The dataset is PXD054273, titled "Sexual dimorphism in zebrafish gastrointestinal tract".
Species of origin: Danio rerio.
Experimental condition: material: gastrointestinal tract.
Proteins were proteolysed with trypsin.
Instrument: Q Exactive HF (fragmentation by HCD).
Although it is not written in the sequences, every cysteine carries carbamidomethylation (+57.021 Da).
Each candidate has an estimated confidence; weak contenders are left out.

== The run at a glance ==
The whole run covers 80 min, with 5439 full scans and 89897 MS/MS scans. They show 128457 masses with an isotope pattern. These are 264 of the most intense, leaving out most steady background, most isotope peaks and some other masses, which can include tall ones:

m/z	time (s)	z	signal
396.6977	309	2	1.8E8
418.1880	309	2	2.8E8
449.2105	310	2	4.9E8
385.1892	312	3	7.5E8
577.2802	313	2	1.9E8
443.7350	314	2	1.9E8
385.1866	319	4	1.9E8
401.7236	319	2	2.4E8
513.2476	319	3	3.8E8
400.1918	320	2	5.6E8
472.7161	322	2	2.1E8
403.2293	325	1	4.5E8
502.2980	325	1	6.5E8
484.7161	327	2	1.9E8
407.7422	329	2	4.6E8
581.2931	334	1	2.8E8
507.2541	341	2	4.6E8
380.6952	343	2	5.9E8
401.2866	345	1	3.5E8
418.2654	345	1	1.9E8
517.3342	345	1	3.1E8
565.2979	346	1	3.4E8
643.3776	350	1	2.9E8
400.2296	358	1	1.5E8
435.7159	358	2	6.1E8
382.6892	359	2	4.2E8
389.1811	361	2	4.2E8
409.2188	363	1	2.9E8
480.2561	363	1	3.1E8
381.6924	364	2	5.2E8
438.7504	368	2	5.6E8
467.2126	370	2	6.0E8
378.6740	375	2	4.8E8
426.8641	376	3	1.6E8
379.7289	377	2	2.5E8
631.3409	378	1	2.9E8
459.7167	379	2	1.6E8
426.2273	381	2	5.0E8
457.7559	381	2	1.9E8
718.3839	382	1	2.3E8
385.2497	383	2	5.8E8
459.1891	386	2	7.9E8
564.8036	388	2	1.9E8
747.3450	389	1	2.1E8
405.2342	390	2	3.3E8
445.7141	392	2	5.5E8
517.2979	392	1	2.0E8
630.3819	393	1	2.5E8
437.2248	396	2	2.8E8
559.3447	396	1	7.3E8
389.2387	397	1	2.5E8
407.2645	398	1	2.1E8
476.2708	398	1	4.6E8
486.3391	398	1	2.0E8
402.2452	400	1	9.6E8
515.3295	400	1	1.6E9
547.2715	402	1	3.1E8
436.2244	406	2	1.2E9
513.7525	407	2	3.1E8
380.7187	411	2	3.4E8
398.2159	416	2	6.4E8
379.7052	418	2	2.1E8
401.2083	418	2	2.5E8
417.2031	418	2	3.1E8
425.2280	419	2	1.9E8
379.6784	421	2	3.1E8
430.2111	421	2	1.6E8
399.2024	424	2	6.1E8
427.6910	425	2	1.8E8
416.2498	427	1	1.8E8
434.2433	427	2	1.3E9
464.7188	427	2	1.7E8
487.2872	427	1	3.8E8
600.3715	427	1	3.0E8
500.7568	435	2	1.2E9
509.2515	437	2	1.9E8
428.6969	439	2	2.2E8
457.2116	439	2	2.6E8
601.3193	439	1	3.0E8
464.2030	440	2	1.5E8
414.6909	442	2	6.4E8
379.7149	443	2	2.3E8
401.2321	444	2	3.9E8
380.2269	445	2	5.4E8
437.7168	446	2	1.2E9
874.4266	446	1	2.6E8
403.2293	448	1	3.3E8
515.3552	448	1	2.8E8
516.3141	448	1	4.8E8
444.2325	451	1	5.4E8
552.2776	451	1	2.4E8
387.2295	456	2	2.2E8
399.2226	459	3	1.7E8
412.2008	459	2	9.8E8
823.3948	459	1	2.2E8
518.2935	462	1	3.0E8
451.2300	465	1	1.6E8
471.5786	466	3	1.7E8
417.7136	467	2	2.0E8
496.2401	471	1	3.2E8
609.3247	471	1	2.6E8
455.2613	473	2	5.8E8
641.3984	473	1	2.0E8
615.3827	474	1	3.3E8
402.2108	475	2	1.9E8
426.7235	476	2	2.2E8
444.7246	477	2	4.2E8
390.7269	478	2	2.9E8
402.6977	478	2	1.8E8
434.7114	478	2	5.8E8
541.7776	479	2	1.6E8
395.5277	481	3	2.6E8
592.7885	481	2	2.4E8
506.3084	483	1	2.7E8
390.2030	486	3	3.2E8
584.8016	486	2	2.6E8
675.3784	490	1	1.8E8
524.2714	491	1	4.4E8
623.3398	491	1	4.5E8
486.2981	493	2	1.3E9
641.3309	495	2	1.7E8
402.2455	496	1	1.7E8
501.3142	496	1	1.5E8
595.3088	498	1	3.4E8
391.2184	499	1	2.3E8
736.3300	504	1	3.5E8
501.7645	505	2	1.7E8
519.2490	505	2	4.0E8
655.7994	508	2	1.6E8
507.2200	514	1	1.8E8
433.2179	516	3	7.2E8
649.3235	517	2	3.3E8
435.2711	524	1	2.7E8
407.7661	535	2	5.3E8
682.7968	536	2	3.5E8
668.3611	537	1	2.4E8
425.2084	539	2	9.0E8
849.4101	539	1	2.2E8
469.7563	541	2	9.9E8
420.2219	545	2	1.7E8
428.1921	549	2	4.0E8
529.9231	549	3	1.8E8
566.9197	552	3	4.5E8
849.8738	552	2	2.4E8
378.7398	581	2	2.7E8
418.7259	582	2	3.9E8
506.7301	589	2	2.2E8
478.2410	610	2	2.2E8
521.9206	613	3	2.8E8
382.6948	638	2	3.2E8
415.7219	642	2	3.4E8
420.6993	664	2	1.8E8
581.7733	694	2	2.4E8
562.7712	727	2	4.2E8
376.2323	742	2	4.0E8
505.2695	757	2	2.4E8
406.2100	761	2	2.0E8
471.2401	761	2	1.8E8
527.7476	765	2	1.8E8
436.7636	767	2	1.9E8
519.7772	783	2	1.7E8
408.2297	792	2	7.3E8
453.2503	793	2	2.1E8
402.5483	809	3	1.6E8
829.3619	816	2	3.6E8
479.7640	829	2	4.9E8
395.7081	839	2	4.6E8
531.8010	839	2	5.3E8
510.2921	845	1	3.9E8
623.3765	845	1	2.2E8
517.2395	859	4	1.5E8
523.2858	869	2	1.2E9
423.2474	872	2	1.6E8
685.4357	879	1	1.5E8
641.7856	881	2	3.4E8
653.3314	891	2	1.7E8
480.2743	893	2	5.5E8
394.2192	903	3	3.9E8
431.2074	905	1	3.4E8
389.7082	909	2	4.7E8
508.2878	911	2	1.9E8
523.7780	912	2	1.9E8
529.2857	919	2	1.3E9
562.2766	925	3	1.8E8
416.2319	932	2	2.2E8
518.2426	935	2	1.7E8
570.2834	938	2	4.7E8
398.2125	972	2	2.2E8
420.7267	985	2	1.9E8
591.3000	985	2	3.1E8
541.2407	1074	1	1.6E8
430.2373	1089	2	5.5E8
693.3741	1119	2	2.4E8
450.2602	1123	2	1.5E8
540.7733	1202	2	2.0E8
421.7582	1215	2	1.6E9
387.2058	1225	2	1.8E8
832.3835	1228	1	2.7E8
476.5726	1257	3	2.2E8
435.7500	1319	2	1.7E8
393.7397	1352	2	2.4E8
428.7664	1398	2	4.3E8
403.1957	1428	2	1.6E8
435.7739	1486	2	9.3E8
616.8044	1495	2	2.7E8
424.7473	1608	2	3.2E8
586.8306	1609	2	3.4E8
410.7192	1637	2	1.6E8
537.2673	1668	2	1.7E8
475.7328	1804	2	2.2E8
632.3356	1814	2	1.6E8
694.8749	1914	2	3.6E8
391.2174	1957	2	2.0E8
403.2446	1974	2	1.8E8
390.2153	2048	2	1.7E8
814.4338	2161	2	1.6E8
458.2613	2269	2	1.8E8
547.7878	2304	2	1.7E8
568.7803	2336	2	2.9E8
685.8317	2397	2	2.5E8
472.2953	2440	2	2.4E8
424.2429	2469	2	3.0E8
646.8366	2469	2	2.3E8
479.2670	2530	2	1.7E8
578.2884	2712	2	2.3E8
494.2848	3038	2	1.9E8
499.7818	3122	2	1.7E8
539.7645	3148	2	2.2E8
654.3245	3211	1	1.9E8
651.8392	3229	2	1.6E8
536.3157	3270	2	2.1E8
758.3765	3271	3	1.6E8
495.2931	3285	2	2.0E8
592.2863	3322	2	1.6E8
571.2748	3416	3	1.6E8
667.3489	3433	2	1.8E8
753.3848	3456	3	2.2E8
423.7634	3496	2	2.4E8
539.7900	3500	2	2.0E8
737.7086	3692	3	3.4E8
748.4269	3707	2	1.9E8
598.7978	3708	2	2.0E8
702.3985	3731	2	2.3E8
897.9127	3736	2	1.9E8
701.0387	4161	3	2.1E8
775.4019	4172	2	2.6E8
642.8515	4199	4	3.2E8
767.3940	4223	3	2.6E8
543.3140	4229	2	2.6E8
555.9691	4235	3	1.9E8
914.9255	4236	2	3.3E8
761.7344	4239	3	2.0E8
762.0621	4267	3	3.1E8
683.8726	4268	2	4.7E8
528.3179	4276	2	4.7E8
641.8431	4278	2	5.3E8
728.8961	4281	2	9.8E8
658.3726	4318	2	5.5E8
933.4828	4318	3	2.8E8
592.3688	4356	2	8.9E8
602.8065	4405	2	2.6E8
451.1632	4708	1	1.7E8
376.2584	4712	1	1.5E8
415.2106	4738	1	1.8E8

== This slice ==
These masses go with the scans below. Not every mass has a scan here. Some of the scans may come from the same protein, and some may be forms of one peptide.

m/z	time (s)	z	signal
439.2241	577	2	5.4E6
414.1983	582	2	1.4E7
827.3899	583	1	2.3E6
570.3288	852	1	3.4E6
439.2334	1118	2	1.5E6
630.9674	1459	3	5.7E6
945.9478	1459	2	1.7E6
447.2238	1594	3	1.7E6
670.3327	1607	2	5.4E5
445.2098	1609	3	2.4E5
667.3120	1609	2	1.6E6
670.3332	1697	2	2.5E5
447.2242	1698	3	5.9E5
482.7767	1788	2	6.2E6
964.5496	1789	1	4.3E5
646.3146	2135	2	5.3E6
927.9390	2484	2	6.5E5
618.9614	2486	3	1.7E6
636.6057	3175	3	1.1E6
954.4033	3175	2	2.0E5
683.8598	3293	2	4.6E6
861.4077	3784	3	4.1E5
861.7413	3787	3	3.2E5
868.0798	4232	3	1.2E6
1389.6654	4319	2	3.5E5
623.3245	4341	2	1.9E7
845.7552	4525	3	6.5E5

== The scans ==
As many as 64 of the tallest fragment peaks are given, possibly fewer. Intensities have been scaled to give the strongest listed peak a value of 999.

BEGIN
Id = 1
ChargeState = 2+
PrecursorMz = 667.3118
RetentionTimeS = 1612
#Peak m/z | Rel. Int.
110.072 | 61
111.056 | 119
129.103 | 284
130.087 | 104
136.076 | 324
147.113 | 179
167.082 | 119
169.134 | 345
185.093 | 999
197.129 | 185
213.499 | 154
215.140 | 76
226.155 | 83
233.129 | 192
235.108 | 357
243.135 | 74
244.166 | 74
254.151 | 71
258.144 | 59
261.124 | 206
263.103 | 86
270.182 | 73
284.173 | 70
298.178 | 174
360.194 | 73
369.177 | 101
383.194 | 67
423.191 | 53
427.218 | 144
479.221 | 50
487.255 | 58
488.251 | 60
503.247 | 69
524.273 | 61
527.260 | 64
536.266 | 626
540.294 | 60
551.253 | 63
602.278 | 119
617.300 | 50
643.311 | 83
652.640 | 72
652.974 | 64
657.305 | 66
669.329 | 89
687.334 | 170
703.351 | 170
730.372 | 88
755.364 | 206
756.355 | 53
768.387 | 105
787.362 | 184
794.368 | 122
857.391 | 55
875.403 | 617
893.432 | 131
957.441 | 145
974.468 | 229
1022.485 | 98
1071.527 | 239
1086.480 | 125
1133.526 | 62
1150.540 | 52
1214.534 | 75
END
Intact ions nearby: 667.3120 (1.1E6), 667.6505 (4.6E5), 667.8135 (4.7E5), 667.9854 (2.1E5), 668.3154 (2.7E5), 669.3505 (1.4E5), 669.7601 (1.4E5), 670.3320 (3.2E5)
Proposed peptides:
1. DFPVGDYGQAHK, probability 99%
Ions assigned:
- 110.07: Imm-H
- 129.10: y1-H2O+
- 130.09: y1-NH3+
- 136.08: Imm-Y
- 147.11: y1+
- 235.11: a2+
- 254.15: int PVG
- 263.10: b2+
- 284.17: y2+
- 369.18: int PVGD
- 479.22: y9-NH3++
- 527.26: y10-H2O++
- 536.27: y10++
- 540.29: y5+
- 703.35: y6+
- 857.39: y8-H2O+
- 875.40: y8+
- 957.44: y9-NH3+
- 974.47: y9+
- 1071.53: y10+

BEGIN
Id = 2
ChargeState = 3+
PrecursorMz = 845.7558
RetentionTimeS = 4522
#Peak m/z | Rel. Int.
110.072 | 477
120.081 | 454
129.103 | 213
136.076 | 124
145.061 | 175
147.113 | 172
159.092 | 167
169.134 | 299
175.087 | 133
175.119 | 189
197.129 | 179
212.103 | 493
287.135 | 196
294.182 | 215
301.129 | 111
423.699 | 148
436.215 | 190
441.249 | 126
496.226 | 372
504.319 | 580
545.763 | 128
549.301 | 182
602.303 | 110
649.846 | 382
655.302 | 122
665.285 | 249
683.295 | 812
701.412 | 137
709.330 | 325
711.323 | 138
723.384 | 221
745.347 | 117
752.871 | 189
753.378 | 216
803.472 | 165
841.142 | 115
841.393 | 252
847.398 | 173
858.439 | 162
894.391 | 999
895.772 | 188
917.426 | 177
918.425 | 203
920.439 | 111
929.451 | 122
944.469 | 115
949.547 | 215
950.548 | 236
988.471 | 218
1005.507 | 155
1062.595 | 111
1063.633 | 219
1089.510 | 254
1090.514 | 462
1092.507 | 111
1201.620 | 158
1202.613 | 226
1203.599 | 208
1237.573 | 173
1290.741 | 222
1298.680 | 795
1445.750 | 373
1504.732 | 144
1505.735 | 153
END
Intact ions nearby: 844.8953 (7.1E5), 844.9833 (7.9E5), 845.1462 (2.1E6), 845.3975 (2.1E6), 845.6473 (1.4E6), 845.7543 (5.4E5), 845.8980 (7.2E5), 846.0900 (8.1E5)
Proposed peptides:
1. HCGNTLPNPVFPGSNELFIFFK, probability 90%
Ions assigned:
- 110.07: Imm-H
- 120.08: Imm-F
- 129.10: y1-H2O+
- 145.06: int GS
- 147.11: y1+
- 169.13: int PV-CO
- 197.13: int PV
- 212.10: int PN
- 294.18: y2+
- 441.25: y3+
- 496.23: b9++
- 545.76: b10++
- 649.85: y11++
- 655.30: a6+
- 665.29: b6-H2O+
- 683.30: b6+
- 701.41: y5+
- 723.38: y12++
- 894.39: b8+
- 1090.51: b10+
- 1201.62: y10+
- 1202.61: y10+ isotope
- 1237.57: b11+
- 1298.68: y11+
- 1445.75: y12+

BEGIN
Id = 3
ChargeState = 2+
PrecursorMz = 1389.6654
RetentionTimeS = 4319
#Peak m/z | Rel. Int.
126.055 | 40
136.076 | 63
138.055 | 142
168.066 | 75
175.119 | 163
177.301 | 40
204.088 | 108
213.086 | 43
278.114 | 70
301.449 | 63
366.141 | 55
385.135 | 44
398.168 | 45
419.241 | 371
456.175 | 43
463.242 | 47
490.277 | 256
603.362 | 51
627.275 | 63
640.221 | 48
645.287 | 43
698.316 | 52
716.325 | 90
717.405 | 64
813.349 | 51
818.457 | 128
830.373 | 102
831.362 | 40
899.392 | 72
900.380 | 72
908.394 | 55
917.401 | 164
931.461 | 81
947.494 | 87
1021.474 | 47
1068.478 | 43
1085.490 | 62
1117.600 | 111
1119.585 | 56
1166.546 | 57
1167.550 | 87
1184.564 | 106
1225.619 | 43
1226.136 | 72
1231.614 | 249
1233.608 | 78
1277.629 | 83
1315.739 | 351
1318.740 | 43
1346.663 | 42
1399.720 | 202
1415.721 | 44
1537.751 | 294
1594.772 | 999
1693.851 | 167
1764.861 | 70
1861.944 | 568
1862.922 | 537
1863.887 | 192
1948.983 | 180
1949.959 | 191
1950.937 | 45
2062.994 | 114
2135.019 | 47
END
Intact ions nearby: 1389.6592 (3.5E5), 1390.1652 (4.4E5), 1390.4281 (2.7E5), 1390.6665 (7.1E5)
Proposed peptides:
1. LFDGPDANSPAVGPYCGLETNIAPFR, probability 99%
Ions assigned:
- 136.08: Imm-Y
- 175.12: y1+
- 213.09: int PD
- 385.14: int DGPD
- 398.17: int PDAN
- 419.24: y3+
- 490.28: y4+
- 603.36: y5+
- 627.28: b6-H2O+
- 645.29: b6+
- 698.32: b7-H2O+
- 716.33: b7+
- 717.41: y6+
- 813.35: b8-NH3+
- 818.46: y7+
- 830.37: b8+
- 899.39: b9-H2O+
- 900.38: b9-NH3+
- 917.40: b9+
- 931.46: y17++
- 947.49: y8+
- 1085.49: b11+
- 1117.60: y10+
- 1166.55: b12-H2O+
- 1184.56: b12+
- 1277.63: y11+
- 1537.75: y13+
- 1594.77: y14+
- 1693.85: y15+
- 1764.86: y16+
- 1861.94: y17+
- 2062.99: y19+

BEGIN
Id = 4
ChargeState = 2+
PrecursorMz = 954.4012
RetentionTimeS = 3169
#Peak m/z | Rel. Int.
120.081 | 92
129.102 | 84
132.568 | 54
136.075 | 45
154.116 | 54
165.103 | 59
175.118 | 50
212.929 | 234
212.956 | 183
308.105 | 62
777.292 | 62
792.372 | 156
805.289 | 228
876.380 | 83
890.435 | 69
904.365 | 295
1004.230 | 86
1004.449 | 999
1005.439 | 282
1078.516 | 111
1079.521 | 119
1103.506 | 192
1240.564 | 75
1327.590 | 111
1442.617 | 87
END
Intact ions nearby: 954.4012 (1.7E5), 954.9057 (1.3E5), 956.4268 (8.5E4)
Proposed peptides:
1. FCSADSHVPDFYSYGR, probability 99%
Ions assigned:
- 120.08: Imm-F
- 136.08: Imm-Y
- 175.12: y1+
- 308.11: b2+
- 777.29: a7+
- 792.37: y6+
- 805.29: b7+
- 904.37: b8+
- 1004.45: y8+
- 1103.51: y9+
- 1240.56: y10+
- 1327.59: y11+
- 1442.62: y12+

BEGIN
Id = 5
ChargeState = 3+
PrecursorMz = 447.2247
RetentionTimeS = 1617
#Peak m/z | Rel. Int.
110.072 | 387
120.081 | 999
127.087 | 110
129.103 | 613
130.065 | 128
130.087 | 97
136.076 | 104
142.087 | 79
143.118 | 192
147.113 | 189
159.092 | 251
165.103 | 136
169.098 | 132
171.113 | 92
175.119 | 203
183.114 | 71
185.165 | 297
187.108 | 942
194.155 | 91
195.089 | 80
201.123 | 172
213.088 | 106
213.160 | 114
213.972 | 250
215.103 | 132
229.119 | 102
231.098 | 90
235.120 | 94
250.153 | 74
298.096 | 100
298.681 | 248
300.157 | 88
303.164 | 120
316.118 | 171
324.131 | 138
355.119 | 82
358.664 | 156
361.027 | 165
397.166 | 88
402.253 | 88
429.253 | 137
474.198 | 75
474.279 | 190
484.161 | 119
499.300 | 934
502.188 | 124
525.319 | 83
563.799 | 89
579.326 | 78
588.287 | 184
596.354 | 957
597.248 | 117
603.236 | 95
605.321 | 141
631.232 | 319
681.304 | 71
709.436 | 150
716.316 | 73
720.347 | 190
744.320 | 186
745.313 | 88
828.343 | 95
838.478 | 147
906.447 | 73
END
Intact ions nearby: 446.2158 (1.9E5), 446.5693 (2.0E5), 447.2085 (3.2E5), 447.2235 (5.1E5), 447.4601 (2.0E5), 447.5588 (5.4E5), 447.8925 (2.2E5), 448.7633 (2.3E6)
Proposed peptides:
1. FCGHELPPNLR, probability 99%
Ions assigned:
- 110.07: Imm-H
- 120.08: Imm-F
- 175.12: y1+
- 195.09: int GH
- 250.15: y4++
- 298.68: y5++
- 316.12: b5++
- 324.13: int GHE
- 355.12: int CGH
- 402.25: y3+
- 484.16: int CGHE
- 499.30: y4+
- 502.19: b4+
- 579.33: y5-NH3+
- 588.29: y10-NH3++
- 596.35: y5+
- 603.24: a5+
- 631.23: b5+
- 709.44: y6+
- 716.32: a6+
- 744.32: b6+
- 838.48: y7+

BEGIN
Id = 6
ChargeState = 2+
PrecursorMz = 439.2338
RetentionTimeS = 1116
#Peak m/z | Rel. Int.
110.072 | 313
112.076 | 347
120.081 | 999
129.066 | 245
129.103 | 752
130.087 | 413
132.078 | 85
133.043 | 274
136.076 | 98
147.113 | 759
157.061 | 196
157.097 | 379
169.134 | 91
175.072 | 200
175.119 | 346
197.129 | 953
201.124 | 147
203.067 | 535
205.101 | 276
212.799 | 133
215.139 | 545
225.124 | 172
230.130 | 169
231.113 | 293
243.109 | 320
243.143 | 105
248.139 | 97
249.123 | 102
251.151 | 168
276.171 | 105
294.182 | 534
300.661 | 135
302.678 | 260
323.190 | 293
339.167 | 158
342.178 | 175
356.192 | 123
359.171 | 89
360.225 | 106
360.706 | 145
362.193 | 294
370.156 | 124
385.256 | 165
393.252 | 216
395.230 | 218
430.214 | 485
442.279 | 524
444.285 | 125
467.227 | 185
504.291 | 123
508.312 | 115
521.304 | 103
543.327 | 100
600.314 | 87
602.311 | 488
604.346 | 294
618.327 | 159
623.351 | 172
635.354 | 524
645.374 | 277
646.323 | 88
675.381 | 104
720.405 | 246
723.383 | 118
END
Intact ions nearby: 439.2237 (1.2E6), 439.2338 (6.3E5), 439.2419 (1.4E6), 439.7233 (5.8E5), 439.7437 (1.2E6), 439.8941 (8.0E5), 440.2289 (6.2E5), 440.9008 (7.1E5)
Proposed peptides:
1. TMHITFK, probability 99%
Ions assigned:
- 110.07: Imm-H
- 120.08: Imm-F
- 129.10: y1-H2O+
- 130.09: y1-NH3+
- 147.11: y1+
- 205.10: a2+
- 276.17: y2-H2O+
- 294.18: y2+
- 323.19: y5++
- 370.16: b3+
- 395.23: y3+
- 508.31: y4+
- 645.37: y5+

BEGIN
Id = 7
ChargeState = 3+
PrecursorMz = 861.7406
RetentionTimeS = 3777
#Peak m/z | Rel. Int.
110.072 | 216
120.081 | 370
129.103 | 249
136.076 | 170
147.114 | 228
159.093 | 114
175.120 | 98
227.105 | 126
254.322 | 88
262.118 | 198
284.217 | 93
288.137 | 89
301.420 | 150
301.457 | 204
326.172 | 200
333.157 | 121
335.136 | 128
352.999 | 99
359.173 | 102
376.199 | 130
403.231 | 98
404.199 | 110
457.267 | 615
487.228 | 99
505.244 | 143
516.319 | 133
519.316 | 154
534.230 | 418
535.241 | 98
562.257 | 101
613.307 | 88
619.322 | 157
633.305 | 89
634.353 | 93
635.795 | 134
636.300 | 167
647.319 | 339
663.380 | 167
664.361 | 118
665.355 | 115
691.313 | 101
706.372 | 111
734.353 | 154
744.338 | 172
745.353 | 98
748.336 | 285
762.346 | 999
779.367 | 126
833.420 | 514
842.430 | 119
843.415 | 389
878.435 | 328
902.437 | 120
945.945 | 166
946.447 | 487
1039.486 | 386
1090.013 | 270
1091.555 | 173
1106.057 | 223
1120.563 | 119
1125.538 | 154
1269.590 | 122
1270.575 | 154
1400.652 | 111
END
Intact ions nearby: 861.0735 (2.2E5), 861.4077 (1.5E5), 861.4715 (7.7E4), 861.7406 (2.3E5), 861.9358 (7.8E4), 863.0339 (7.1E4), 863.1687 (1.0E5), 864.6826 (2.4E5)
Proposed peptides:
1. GGFAATWSTDSTGCGGIIHADTGTIK as its M+2 isotope, probability 90%
Ions assigned:
- 110.07: Imm-H
- 120.08: Imm-F
- 129.10: y1-H2O+
- 147.11: y1+
- 159.09: Imm-W
- 262.12: b3+
- 333.16: b4+
- 376.20: a5+
- 404.20: b5+
- 487.23: b6-H2O+
- 505.24: b6+
- 519.32: y5+
- 634.35: y6+
- 691.31: b7+
- 842.43: y8+
- 902.44: y18++
- 945.95: y19++
- 946.45: y19++ isotope

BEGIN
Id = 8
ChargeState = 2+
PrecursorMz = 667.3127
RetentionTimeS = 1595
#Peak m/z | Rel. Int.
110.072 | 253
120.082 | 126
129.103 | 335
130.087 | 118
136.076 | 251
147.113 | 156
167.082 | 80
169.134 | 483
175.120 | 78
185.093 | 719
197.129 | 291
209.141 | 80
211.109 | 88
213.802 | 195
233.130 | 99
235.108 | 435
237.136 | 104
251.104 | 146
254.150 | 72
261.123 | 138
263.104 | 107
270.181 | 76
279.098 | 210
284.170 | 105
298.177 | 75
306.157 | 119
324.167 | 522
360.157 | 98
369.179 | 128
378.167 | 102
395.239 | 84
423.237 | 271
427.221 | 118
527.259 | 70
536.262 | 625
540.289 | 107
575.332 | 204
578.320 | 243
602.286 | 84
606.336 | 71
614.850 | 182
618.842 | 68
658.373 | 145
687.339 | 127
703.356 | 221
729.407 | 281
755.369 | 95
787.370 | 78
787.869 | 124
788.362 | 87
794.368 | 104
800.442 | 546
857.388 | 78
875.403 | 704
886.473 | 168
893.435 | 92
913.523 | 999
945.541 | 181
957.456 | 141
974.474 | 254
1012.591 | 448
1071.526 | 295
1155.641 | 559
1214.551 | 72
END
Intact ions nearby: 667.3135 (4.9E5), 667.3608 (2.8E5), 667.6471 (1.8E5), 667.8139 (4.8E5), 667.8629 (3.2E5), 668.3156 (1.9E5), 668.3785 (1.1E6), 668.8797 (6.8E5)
The same precursor as scan 1 and at about the same time. Shared peaks include that scan's y1+, y2+, y5+, y6+, y8+, y9+, y10+ and y10++.
Proposed peptides:
1. DFPVGDYGQAHK, probability 99%
Ions assigned:
- 110.07: Imm-H
- 120.08: Imm-F
- 129.10: y1-H2O+
- 130.09: y1-NH3+
- 136.08: Imm-Y
- 147.11: y1+
- 235.11: a2+
- 254.15: int PVG
- 263.10: b2+
- 284.17: y2+
- 360.16: b3+
- 369.18: int PVGD
- 527.26: y10-H2O++
- 536.26: y10++
- 540.29: y5+
- 703.36: y6+
- 857.39: y8-H2O+
- 875.40: y8+
- 957.46: y9-NH3+
- 974.47: y9+
- 1071.53: y10+

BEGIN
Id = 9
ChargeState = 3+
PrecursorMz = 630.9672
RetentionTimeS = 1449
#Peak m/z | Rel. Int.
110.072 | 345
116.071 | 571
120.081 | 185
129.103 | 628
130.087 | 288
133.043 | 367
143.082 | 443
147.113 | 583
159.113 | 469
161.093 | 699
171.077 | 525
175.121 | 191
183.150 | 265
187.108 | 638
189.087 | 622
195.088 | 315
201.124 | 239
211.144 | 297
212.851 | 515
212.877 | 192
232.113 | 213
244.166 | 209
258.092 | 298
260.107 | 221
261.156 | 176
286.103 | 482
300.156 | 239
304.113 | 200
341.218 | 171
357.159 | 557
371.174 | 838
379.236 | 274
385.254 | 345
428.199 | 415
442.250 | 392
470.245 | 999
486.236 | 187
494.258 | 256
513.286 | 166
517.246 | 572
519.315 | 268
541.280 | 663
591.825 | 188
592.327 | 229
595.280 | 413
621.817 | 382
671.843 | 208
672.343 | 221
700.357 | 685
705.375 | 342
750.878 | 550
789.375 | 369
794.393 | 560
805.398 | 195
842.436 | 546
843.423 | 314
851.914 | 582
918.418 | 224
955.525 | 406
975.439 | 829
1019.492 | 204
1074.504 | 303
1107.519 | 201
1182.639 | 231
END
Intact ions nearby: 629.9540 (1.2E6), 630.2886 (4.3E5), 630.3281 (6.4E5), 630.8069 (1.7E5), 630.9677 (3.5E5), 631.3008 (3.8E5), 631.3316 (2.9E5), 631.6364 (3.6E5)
Proposed peptides:
1. STDSTGCGGIIHADTGTIK, probability 99%
Ions assigned:
- 110.07: Imm-H
- 129.10: y1-H2O+
- 130.09: y1-NH3+
- 133.04: Imm-C(cam)
- 147.11: y1+
- 161.09: a2+
- 171.08: b2-H2O+
- 189.09: b2+
- 201.12: y4-NH3++
- 286.10: b3-H2O+
- 304.11: b3+
- 341.22: int GGII
- 519.32: y5+
- 591.83: y12++
- 592.33: y12++ isotope
- 671.84: y13++
- 672.34: y13++ isotope
- 700.36: y14++
- 705.38: y7+
- 750.88: y15++
- 794.39: y16++
- 842.44: y8+
- 851.91: y17++
- 955.53: y9+
- 1182.64: y12+

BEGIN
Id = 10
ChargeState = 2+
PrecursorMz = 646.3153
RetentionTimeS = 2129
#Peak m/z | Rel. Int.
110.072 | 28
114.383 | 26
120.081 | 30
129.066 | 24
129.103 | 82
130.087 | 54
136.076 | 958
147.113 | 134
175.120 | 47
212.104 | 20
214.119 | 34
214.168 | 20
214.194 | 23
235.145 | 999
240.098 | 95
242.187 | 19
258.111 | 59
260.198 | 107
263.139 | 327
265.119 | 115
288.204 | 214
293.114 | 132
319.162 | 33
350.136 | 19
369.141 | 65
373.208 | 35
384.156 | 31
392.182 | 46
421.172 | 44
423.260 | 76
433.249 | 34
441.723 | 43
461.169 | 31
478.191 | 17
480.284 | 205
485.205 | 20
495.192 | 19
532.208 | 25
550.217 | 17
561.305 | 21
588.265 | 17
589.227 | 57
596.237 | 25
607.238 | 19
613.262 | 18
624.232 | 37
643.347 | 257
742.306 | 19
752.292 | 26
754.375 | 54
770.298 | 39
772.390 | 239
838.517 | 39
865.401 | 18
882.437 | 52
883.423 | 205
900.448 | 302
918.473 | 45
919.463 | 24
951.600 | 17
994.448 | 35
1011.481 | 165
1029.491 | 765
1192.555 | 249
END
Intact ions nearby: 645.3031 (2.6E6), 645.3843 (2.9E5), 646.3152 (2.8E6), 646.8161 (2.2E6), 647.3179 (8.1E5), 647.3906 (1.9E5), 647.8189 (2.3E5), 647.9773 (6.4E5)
Proposed peptides:
1. VYEQEYGYLK, probability 99%
Ions assigned:
- 129.10: y1-H2O+
- 130.09: y1-NH3+
- 136.08: Imm-Y
- 147.11: y1+
- 235.15: a2+
- 240.10: int EQ-H2O
- 242.19: y2-H2O+
- 258.11: int EQ
- 260.20: y2+
- 263.14: b2+
- 265.12: int YE-CO
- 293.11: int YE
- 350.14: int EYG
- 384.16: int YGY
- 392.18: b3+
- 421.17: int YEQ
- 423.26: y3+
- 441.72: y7-H2O++
- 478.19: int QEYG
- 480.28: y4+
- 550.22: int YEQE
- 588.27: y9-NH3++
- 643.35: y5+
- 754.38: y6-H2O+
- 772.39: y6+
- 882.44: y7-H2O+
- 883.42: y7-NH3+
- 900.45: y7+
- 1011.48: y8-H2O+
- 1029.49: y8+
- 1192.56: y9+

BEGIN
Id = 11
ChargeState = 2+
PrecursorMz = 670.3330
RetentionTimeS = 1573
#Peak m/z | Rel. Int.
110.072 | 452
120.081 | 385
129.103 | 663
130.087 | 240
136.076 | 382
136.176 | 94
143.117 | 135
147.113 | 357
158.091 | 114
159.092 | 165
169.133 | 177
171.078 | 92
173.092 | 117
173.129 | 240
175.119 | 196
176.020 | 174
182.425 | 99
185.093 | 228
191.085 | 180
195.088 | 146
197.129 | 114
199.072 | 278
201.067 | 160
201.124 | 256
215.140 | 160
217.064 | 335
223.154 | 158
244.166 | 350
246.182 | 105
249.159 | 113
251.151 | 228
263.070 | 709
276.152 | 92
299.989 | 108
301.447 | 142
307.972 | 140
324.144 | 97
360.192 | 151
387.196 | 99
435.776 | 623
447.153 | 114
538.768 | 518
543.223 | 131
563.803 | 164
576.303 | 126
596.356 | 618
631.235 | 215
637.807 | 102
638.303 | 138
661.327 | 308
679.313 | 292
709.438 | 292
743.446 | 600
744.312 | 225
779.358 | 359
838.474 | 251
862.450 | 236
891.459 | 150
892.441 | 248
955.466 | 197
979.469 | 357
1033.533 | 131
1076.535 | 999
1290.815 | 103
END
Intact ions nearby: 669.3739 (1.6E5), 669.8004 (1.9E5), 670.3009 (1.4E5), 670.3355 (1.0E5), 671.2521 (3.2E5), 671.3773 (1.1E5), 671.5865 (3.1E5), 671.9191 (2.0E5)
The same neutral mass as scan 5, in a different charge state. The peaks in common include scan 5's b5+, b6+, y1+, y5+, y6+ and y7+.
Proposed peptides:
1. FCGHELPPNLR, probability 90%
Ions assigned:
- 110.07: Imm-H
- 120.08: Imm-F
- 158.09: y1-NH3+
- 175.12: y1+
- 596.36: y5+
- 631.24: b5+
- 661.33: prec-H2O++
- 709.44: y6+
- 744.31: b6+
- 838.47: y7+

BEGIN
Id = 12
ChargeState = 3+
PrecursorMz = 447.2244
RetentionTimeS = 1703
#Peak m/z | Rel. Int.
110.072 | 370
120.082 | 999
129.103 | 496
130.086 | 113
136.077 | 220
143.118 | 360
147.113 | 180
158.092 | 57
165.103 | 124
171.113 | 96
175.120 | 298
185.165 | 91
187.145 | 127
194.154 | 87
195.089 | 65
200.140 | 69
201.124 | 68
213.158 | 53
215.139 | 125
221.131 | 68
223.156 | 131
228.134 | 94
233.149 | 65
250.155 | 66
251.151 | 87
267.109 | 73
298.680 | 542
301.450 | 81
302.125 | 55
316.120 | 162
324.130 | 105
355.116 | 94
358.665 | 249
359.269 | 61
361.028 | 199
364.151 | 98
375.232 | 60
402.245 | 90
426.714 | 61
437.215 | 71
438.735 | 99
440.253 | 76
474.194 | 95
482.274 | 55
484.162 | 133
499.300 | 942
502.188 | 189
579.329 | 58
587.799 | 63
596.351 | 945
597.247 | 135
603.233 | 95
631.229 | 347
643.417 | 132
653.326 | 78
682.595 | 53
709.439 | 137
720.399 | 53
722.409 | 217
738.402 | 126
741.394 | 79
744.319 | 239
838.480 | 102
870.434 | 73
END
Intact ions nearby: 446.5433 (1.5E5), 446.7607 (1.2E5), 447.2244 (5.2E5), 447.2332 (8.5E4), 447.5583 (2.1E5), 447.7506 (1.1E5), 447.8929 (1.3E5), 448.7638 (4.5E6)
Same neutral mass as scan 11, at another charge, but 2 min later. Recurring here: scan 11's b5+, b6+, y1+, y5+, y6+ and y7+.
Proposed peptides:
1. FCGHELPPNLR, probability 99%
Ions assigned:
- 110.07: Imm-H
- 120.08: Imm-F
- 158.09: y1-NH3+
- 175.12: y1+
- 195.09: int GH
- 200.14: int NL-CO
- 228.13: int NL
- 250.16: y4++
- 267.11: int HE
- 298.68: y5++
- 316.12: b5++
- 324.13: int GHE
- 402.25: y3+
- 437.22: int GHEL
- 474.19: a4+
- 482.27: y4-NH3+
- 484.16: int CGHE
- 499.30: y4+
- 502.19: b4+
- 579.33: y5-NH3+
- 587.80: y10-H2O++
- 596.35: y5+
- 603.23: a5+
- 631.23: b5+
- 709.44: y6+
- 744.32: b6+
- 838.48: y7+

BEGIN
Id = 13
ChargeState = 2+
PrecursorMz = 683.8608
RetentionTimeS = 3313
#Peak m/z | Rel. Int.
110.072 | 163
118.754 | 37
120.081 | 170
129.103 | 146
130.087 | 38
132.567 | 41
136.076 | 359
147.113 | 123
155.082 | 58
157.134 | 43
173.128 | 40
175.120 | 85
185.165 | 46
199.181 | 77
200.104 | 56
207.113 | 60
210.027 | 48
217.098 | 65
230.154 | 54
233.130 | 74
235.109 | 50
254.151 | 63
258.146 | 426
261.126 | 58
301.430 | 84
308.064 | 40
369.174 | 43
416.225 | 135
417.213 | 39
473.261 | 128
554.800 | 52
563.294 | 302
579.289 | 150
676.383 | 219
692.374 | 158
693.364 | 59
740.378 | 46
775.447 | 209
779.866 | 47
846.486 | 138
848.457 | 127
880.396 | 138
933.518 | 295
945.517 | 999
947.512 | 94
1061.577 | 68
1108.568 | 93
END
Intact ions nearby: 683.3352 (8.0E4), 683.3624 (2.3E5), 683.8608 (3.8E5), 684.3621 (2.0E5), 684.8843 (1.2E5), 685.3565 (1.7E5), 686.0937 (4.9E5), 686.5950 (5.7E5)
Proposed peptides:
1. FSAQSAVLPSGFR, probability 99%
Ions assigned:
- 120.08: Imm-F
- 175.12: y1+
- 207.11: a2+
- 217.10: b2-H2O+
- 235.11: b2+
- 258.15: int SAV
- 563.29: y5+
- 676.38: y6+
- 775.45: y7+
- 846.49: y8+
- 933.52: y9+
- 1061.58: y10+

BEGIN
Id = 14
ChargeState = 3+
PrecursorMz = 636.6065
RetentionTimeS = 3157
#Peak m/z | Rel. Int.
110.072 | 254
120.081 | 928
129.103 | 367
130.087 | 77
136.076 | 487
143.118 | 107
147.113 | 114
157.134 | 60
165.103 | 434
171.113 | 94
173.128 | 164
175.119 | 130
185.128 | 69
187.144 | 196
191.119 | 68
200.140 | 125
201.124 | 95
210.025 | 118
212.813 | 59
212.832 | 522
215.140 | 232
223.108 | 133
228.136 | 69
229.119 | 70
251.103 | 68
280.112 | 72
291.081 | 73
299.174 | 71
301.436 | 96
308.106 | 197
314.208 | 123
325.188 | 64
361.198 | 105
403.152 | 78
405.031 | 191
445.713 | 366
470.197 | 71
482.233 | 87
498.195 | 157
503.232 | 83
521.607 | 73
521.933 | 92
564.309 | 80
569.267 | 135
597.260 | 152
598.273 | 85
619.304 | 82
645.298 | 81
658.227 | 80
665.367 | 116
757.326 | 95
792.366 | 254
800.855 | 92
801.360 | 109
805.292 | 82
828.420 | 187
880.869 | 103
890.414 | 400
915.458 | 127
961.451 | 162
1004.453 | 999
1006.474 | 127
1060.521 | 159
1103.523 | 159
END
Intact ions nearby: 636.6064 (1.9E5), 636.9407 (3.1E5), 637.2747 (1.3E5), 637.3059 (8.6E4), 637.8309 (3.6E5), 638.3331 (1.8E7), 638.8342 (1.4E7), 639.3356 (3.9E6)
Same neutral mass as scan 4, in a different charge state and at about the same time. The peaks in common include scan 4's b2+, b7+, y1+, y6+, y8+ and y9+.
Proposed peptides:
1. FCSADSHVPDFYSYGR, probability 99%
Ions assigned:
- 110.07: Imm-H
- 120.08: Imm-F
- 136.08: Imm-Y
- 175.12: y1+
- 280.11: a2+
- 308.11: b2+
- 403.15: b7++
- 482.23: y4+
- 645.30: y5+
- 792.37: y6+
- 800.86: y14++
- 801.36: y14++ isotope
- 805.29: b7+
- 880.87: y15++
- 1004.45: y8+
- 1103.52: y9+

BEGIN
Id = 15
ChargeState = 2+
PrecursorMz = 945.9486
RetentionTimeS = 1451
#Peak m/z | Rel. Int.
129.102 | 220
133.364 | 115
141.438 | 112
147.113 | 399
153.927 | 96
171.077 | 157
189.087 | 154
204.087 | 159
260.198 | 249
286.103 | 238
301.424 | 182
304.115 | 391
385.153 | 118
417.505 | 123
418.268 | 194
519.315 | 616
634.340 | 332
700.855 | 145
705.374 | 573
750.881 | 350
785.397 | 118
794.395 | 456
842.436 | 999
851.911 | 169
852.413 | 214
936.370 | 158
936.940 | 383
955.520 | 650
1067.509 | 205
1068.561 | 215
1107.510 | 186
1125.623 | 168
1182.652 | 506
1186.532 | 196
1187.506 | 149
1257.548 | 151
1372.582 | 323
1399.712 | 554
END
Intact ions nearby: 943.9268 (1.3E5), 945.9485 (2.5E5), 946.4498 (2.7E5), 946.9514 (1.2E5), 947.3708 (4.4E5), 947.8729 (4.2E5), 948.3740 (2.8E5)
Same neutral mass as scan 9, in a different charge state and at about the same time. The peaks in common include that scan's y5+, y7+, y8+, y9+, y12+, y15++, y16++ and y17++.
Proposed peptides:
1. STDSTGCGGIIHADTGTIK, probability 99%
Ions assigned:
- 129.10: y1-H2O+
- 147.11: y1+
- 171.08: b2-H2O+
- 189.09: b2+
- 260.20: y2+
- 286.10: b3-H2O+
- 304.12: b3+
- 418.27: y4+
- 519.32: y5+
- 634.34: y6+
- 705.37: y7+
- 750.88: y15++
- 785.40: y16-H2O++
- 794.40: y16++
- 842.44: y8+
- 851.91: y17++
- 852.41: y17++ isotope
- 936.37: b10+
- 936.94: prec-H2O++
- 955.52: y9+
- 1125.62: y11+
- 1182.65: y12+
- 1186.53: b12+
- 1257.55: b13+
- 1372.58: b14+
- 1399.71: y14+

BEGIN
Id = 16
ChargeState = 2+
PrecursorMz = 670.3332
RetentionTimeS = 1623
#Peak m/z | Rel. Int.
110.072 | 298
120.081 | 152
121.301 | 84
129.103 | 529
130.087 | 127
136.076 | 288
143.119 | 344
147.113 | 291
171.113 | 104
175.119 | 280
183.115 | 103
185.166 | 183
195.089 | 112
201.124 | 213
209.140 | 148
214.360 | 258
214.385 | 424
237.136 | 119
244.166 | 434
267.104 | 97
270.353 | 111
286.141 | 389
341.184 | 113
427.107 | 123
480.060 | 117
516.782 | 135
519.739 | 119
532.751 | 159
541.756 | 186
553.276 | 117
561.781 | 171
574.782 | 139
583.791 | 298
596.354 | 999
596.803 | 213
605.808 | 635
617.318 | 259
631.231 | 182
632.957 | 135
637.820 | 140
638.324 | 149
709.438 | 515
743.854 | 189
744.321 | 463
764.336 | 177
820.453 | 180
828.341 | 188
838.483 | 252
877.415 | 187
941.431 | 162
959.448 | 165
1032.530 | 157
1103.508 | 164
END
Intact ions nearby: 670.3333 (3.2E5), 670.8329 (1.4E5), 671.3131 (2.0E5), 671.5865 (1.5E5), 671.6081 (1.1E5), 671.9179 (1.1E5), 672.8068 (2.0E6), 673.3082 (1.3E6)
The same precursor as scan 11. Shared peaks include that scan's b5+, b6+, y1+, y5+, y6+ and y7+.
Proposed peptides:
1. FCGHELPPNLR, probability 99%
Ions assigned:
- 110.07: Imm-H
- 120.08: Imm-F
- 175.12: y1+
- 516.78: y9++
- 596.35: y5+
- 596.80: y10++
- 631.23: b5+
- 709.44: y6+
- 744.32: b6+
- 838.48: y7+

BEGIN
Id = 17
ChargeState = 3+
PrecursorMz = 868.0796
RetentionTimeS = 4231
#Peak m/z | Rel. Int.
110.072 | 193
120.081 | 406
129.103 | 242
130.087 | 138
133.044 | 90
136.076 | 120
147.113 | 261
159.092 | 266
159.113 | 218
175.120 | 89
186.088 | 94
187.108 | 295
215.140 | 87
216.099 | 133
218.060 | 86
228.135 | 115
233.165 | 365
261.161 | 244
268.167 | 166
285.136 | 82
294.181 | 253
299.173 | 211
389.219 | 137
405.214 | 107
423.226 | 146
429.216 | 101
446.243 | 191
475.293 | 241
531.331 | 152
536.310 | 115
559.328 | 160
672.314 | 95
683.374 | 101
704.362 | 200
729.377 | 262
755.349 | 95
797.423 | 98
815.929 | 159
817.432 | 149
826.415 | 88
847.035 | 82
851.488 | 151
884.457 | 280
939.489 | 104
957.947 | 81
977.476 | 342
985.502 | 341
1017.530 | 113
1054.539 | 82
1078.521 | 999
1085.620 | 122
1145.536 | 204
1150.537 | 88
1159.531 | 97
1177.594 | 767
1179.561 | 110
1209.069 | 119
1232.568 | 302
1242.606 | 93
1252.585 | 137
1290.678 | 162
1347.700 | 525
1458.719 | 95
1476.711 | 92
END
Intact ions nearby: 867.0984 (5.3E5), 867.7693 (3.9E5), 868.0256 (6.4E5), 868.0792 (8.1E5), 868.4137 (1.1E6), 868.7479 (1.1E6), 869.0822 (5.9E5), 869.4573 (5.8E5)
Proposed peptides:
1. VSVQQFHLDTSQSCTSNFLEFK, probability 99%
Ions assigned:
- 110.07: Imm-H
- 120.08: Imm-F
- 129.10: y1-H2O+
- 130.09: y1-NH3+
- 133.04: Imm-C(cam)
- 147.11: y1+
- 159.11: a2+
- 187.11: b2+
- 268.17: b3-H2O+
- 294.18: y2+
- 405.21: y3-H2O+
- 423.23: y3+
- 536.31: y4+
- 683.37: y5+
- 797.42: y6+
- 826.42: b7+
- 884.46: y7+
- 939.49: b8+
- 985.50: y8+
- 1054.54: b9+
- 1145.54: y9+
- 1150.54: y19-NH3++
- 1232.57: y10+
- 1242.61: b11+

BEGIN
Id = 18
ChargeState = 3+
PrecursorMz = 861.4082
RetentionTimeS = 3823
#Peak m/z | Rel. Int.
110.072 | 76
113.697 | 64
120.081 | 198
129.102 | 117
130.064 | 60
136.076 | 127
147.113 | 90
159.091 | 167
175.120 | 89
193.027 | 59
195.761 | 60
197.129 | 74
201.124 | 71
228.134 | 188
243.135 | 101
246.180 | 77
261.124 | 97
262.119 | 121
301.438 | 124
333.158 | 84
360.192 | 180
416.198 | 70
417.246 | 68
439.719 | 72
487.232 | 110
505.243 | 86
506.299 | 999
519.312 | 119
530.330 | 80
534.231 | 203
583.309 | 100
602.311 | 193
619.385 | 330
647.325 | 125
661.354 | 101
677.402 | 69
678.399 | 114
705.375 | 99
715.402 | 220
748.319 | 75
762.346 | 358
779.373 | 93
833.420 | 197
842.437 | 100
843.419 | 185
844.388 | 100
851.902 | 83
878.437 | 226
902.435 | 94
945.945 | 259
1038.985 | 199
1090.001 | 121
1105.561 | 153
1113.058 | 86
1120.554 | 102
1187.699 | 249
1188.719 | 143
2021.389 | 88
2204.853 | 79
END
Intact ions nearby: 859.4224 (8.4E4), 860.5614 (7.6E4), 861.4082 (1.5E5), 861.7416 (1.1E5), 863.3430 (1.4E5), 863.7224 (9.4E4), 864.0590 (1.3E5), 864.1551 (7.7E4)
Proposed peptides:
1. GGFAATWSTDSTGCGGIIHADTGTIK as its M+1 isotope, probability 90%
Ions assigned:
- 110.07: Imm-H
- 120.08: Imm-F
- 129.10: y1-H2O+
- 147.11: y1+
- 159.09: Imm-W
- 201.12: y4-NH3++
- 228.13: int GGI
- 262.12: b3+
- 333.16: b4+
- 487.23: b6-H2O+
- 505.24: b6+
- 519.31: y5+
- 583.31: y12-NH3++
- 705.38: y7+
- 842.44: y8+
- 851.90: y17++
- 902.44: y18++
- 945.95: y19++
- 1038.99: y20++

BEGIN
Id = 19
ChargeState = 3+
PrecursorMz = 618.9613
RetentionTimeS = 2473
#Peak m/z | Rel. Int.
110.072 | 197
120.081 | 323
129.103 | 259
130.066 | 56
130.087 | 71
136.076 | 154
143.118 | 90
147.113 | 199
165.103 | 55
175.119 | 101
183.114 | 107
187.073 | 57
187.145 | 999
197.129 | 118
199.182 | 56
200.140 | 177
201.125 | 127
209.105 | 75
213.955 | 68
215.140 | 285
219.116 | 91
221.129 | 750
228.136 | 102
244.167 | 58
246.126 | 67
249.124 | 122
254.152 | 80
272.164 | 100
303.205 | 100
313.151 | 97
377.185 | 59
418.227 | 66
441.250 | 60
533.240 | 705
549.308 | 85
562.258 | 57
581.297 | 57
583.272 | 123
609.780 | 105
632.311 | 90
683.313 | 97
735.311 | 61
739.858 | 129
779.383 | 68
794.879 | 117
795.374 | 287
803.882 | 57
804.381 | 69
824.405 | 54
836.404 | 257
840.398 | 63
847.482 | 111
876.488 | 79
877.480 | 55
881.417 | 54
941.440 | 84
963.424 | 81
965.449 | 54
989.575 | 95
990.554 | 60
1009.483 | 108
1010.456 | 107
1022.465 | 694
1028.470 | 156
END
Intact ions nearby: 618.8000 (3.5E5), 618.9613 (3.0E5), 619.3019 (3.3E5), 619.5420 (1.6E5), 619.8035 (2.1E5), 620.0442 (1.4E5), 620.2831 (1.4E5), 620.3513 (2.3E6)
Proposed peptides:
1. TFQIEAHSTCVYDGVK, probability 99%
Ions assigned:
- 110.07: Imm-H
- 120.08: Imm-F
- 129.10: y1-H2O+
- 130.09: y1-NH3+
- 136.08: Imm-Y
- 147.11: y1+
- 221.13: a2+
- 249.12: b2+
- 303.21: y3+
- 377.19: b3+
- 418.23: y4+
- 581.30: y5+
- 583.27: y10++
- 609.78: y11-H2O++
- 683.31: y12++
- 739.86: y13++
- 794.88: y14-H2O++
- 795.37: y14-NH3++
- 803.88: y14++
- 804.38: y14++ isotope
- 840.40: y7+
- 941.44: y8+
- 1010.46: y9-H2O+
- 1028.47: y9+

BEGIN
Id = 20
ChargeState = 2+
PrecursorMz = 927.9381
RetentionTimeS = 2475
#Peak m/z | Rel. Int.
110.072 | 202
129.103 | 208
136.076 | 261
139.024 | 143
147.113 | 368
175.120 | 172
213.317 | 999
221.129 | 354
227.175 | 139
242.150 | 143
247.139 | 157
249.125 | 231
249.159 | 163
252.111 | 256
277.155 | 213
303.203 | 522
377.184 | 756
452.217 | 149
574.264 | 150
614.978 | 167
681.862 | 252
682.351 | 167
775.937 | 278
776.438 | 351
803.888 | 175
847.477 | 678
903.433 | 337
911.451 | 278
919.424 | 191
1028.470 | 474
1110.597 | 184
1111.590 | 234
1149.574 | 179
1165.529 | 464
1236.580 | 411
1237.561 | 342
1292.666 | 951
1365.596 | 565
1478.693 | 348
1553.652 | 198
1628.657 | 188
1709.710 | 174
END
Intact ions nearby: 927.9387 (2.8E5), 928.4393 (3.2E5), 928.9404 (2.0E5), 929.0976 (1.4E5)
Same neutral mass as scan 19, in a different charge state and at about the same time. The peaks in common include that scan's b2+, b3+, y1+, y3+, y9+ and y14++.
Proposed peptides:
1. TFQIEAHSTCVYDGVK, probability 99%
Ions assigned:
- 110.07: Imm-H
- 129.10: y1-H2O+
- 136.08: Imm-Y
- 147.11: y1+
- 221.13: a2+
- 242.15: int QI
- 249.13: b2+
- 303.20: y3+
- 377.18: b3+
- 574.26: y10-H2O++
- 803.89: y14++
- 919.42: prec-NH3++
- 1028.47: y9+
- 1165.53: y10+
- 1236.58: y11+
- 1365.60: y12+
- 1478.69: y13+

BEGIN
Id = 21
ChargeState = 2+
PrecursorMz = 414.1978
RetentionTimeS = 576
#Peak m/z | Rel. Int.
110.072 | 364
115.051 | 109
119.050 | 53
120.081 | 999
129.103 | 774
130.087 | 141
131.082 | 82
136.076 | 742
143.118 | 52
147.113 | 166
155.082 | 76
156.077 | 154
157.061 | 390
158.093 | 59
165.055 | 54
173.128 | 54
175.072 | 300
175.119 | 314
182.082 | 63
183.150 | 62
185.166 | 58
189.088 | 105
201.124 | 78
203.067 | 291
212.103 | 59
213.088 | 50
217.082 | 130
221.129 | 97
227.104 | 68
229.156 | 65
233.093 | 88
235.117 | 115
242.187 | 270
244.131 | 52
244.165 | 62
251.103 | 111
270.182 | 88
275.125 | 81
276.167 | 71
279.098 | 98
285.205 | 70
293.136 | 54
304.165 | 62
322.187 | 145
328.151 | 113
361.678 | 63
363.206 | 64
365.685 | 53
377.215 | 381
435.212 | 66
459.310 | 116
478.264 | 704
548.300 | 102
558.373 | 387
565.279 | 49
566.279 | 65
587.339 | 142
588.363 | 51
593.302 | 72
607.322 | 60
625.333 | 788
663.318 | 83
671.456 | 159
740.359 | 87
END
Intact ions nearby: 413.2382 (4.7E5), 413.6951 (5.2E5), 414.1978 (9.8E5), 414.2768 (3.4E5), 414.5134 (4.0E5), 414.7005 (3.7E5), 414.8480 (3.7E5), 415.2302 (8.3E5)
Proposed peptides:
1. SDFTTTR, probability 99%
Ions assigned:
- 120.08: Imm-F
- 158.09: y1-NH3+
- 175.07: a2+
- 175.12: y1+
- 203.07: b2+
- 276.17: y2+
- 304.17: y5-H2O++
- 361.68: y6-H2O++
- 377.22: y3+
- 478.26: y4+
- 607.32: y5-H2O+
- 625.33: y5+
- 740.36: y6+

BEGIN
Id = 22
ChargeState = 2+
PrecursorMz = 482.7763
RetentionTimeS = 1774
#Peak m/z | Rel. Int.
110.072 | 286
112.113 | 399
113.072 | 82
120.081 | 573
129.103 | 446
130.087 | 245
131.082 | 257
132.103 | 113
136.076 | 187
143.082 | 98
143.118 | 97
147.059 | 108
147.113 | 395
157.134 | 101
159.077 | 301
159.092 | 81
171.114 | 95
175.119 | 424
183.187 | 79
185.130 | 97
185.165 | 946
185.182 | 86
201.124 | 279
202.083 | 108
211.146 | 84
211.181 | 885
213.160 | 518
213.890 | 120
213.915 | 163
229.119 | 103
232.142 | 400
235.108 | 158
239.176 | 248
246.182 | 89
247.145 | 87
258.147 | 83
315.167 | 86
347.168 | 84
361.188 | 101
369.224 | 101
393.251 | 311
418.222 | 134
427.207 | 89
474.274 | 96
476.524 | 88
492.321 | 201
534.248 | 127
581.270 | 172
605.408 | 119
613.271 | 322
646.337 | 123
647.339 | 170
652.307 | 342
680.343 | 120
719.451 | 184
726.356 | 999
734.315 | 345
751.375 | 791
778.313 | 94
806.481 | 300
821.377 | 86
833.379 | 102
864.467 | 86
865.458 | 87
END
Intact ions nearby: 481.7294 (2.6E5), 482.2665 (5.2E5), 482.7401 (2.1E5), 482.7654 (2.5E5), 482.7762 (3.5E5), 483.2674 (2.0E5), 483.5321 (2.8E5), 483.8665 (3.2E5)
Proposed peptides:
1. ASSNLVFVK, probability 99%
Ions assigned:
- 120.08: Imm-F
- 129.10: y1-H2O+
- 130.09: y1-NH3+
- 131.08: a2+
- 147.11: y1+
- 159.08: b2+
- 246.18: y2+
- 315.17: int SNL
- 393.25: y3+
- 474.27: int NLVF
- 492.32: y4+
- 605.41: y5+
- 719.45: y6+
- 806.48: y7+

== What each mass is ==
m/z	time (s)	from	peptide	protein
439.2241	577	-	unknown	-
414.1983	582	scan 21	SDFTTTR	cubn
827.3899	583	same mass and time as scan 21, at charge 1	SDFTTTR	cubn
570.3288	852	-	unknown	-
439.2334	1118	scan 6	TMHITFK	cubn
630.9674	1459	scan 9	STDSTGCGGIIHADTGTIK	cubn
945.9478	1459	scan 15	STDSTGCGGIIHADTGTIK	cubn
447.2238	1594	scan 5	FCGHELPPNLR	cubn
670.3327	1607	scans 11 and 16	FCGHELPPNLR	cubn
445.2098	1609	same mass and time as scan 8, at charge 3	DFPVGDYGQAHK	cubn
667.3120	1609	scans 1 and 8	DFPVGDYGQAHK	cubn
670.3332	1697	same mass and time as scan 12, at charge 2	FCGHELPPNLR	cubn
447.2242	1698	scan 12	FCGHELPPNLR	cubn
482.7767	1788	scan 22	ASSNLVFVK	cubn
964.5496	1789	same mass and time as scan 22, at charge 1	ASSNLVFVK	cubn
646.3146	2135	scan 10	VYEQEYGYLK	cubn
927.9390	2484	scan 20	TFQIEAHSTCVYDGVK	cubn
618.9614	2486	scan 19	TFQIEAHSTCVYDGVK	cubn
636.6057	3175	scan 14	FCSADSHVPDFYSYGR	cubn
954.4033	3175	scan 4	FCSADSHVPDFYSYGR	cubn
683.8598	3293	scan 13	FSAQSAVLPSGFR	cubn
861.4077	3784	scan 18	GGFAATWSTDSTGCGGIIHADTGTIK as its M+1 isotope	cubn
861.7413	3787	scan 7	GGFAATWSTDSTGCGGIIHADTGTIK as its M+2 isotope	cubn
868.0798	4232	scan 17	VSVQQFHLDTSQSCTSNFLEFK	cubn
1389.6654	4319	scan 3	LFDGPDANSPAVGPYCGLETNIAPFR	cubn
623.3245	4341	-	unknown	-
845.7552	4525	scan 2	HCGNTLPNPVFPGSNELFIFFK	cubn

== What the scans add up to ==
- Scans 1, 2, 3, 4, 5, 6, 7, 8, 9, 10, 11, 12, 13, 14, 15, 16, 17, 18, 19, 20, 21 and 22: 14 peptides of Cubilin (cubn, A0A8M9PME6). These scans cover residues 2800-2825, 2972-2987, 3116-3126, 3323-3379, 3401-3410, 3472-3500 and 3574-3621 of its 3626 residues.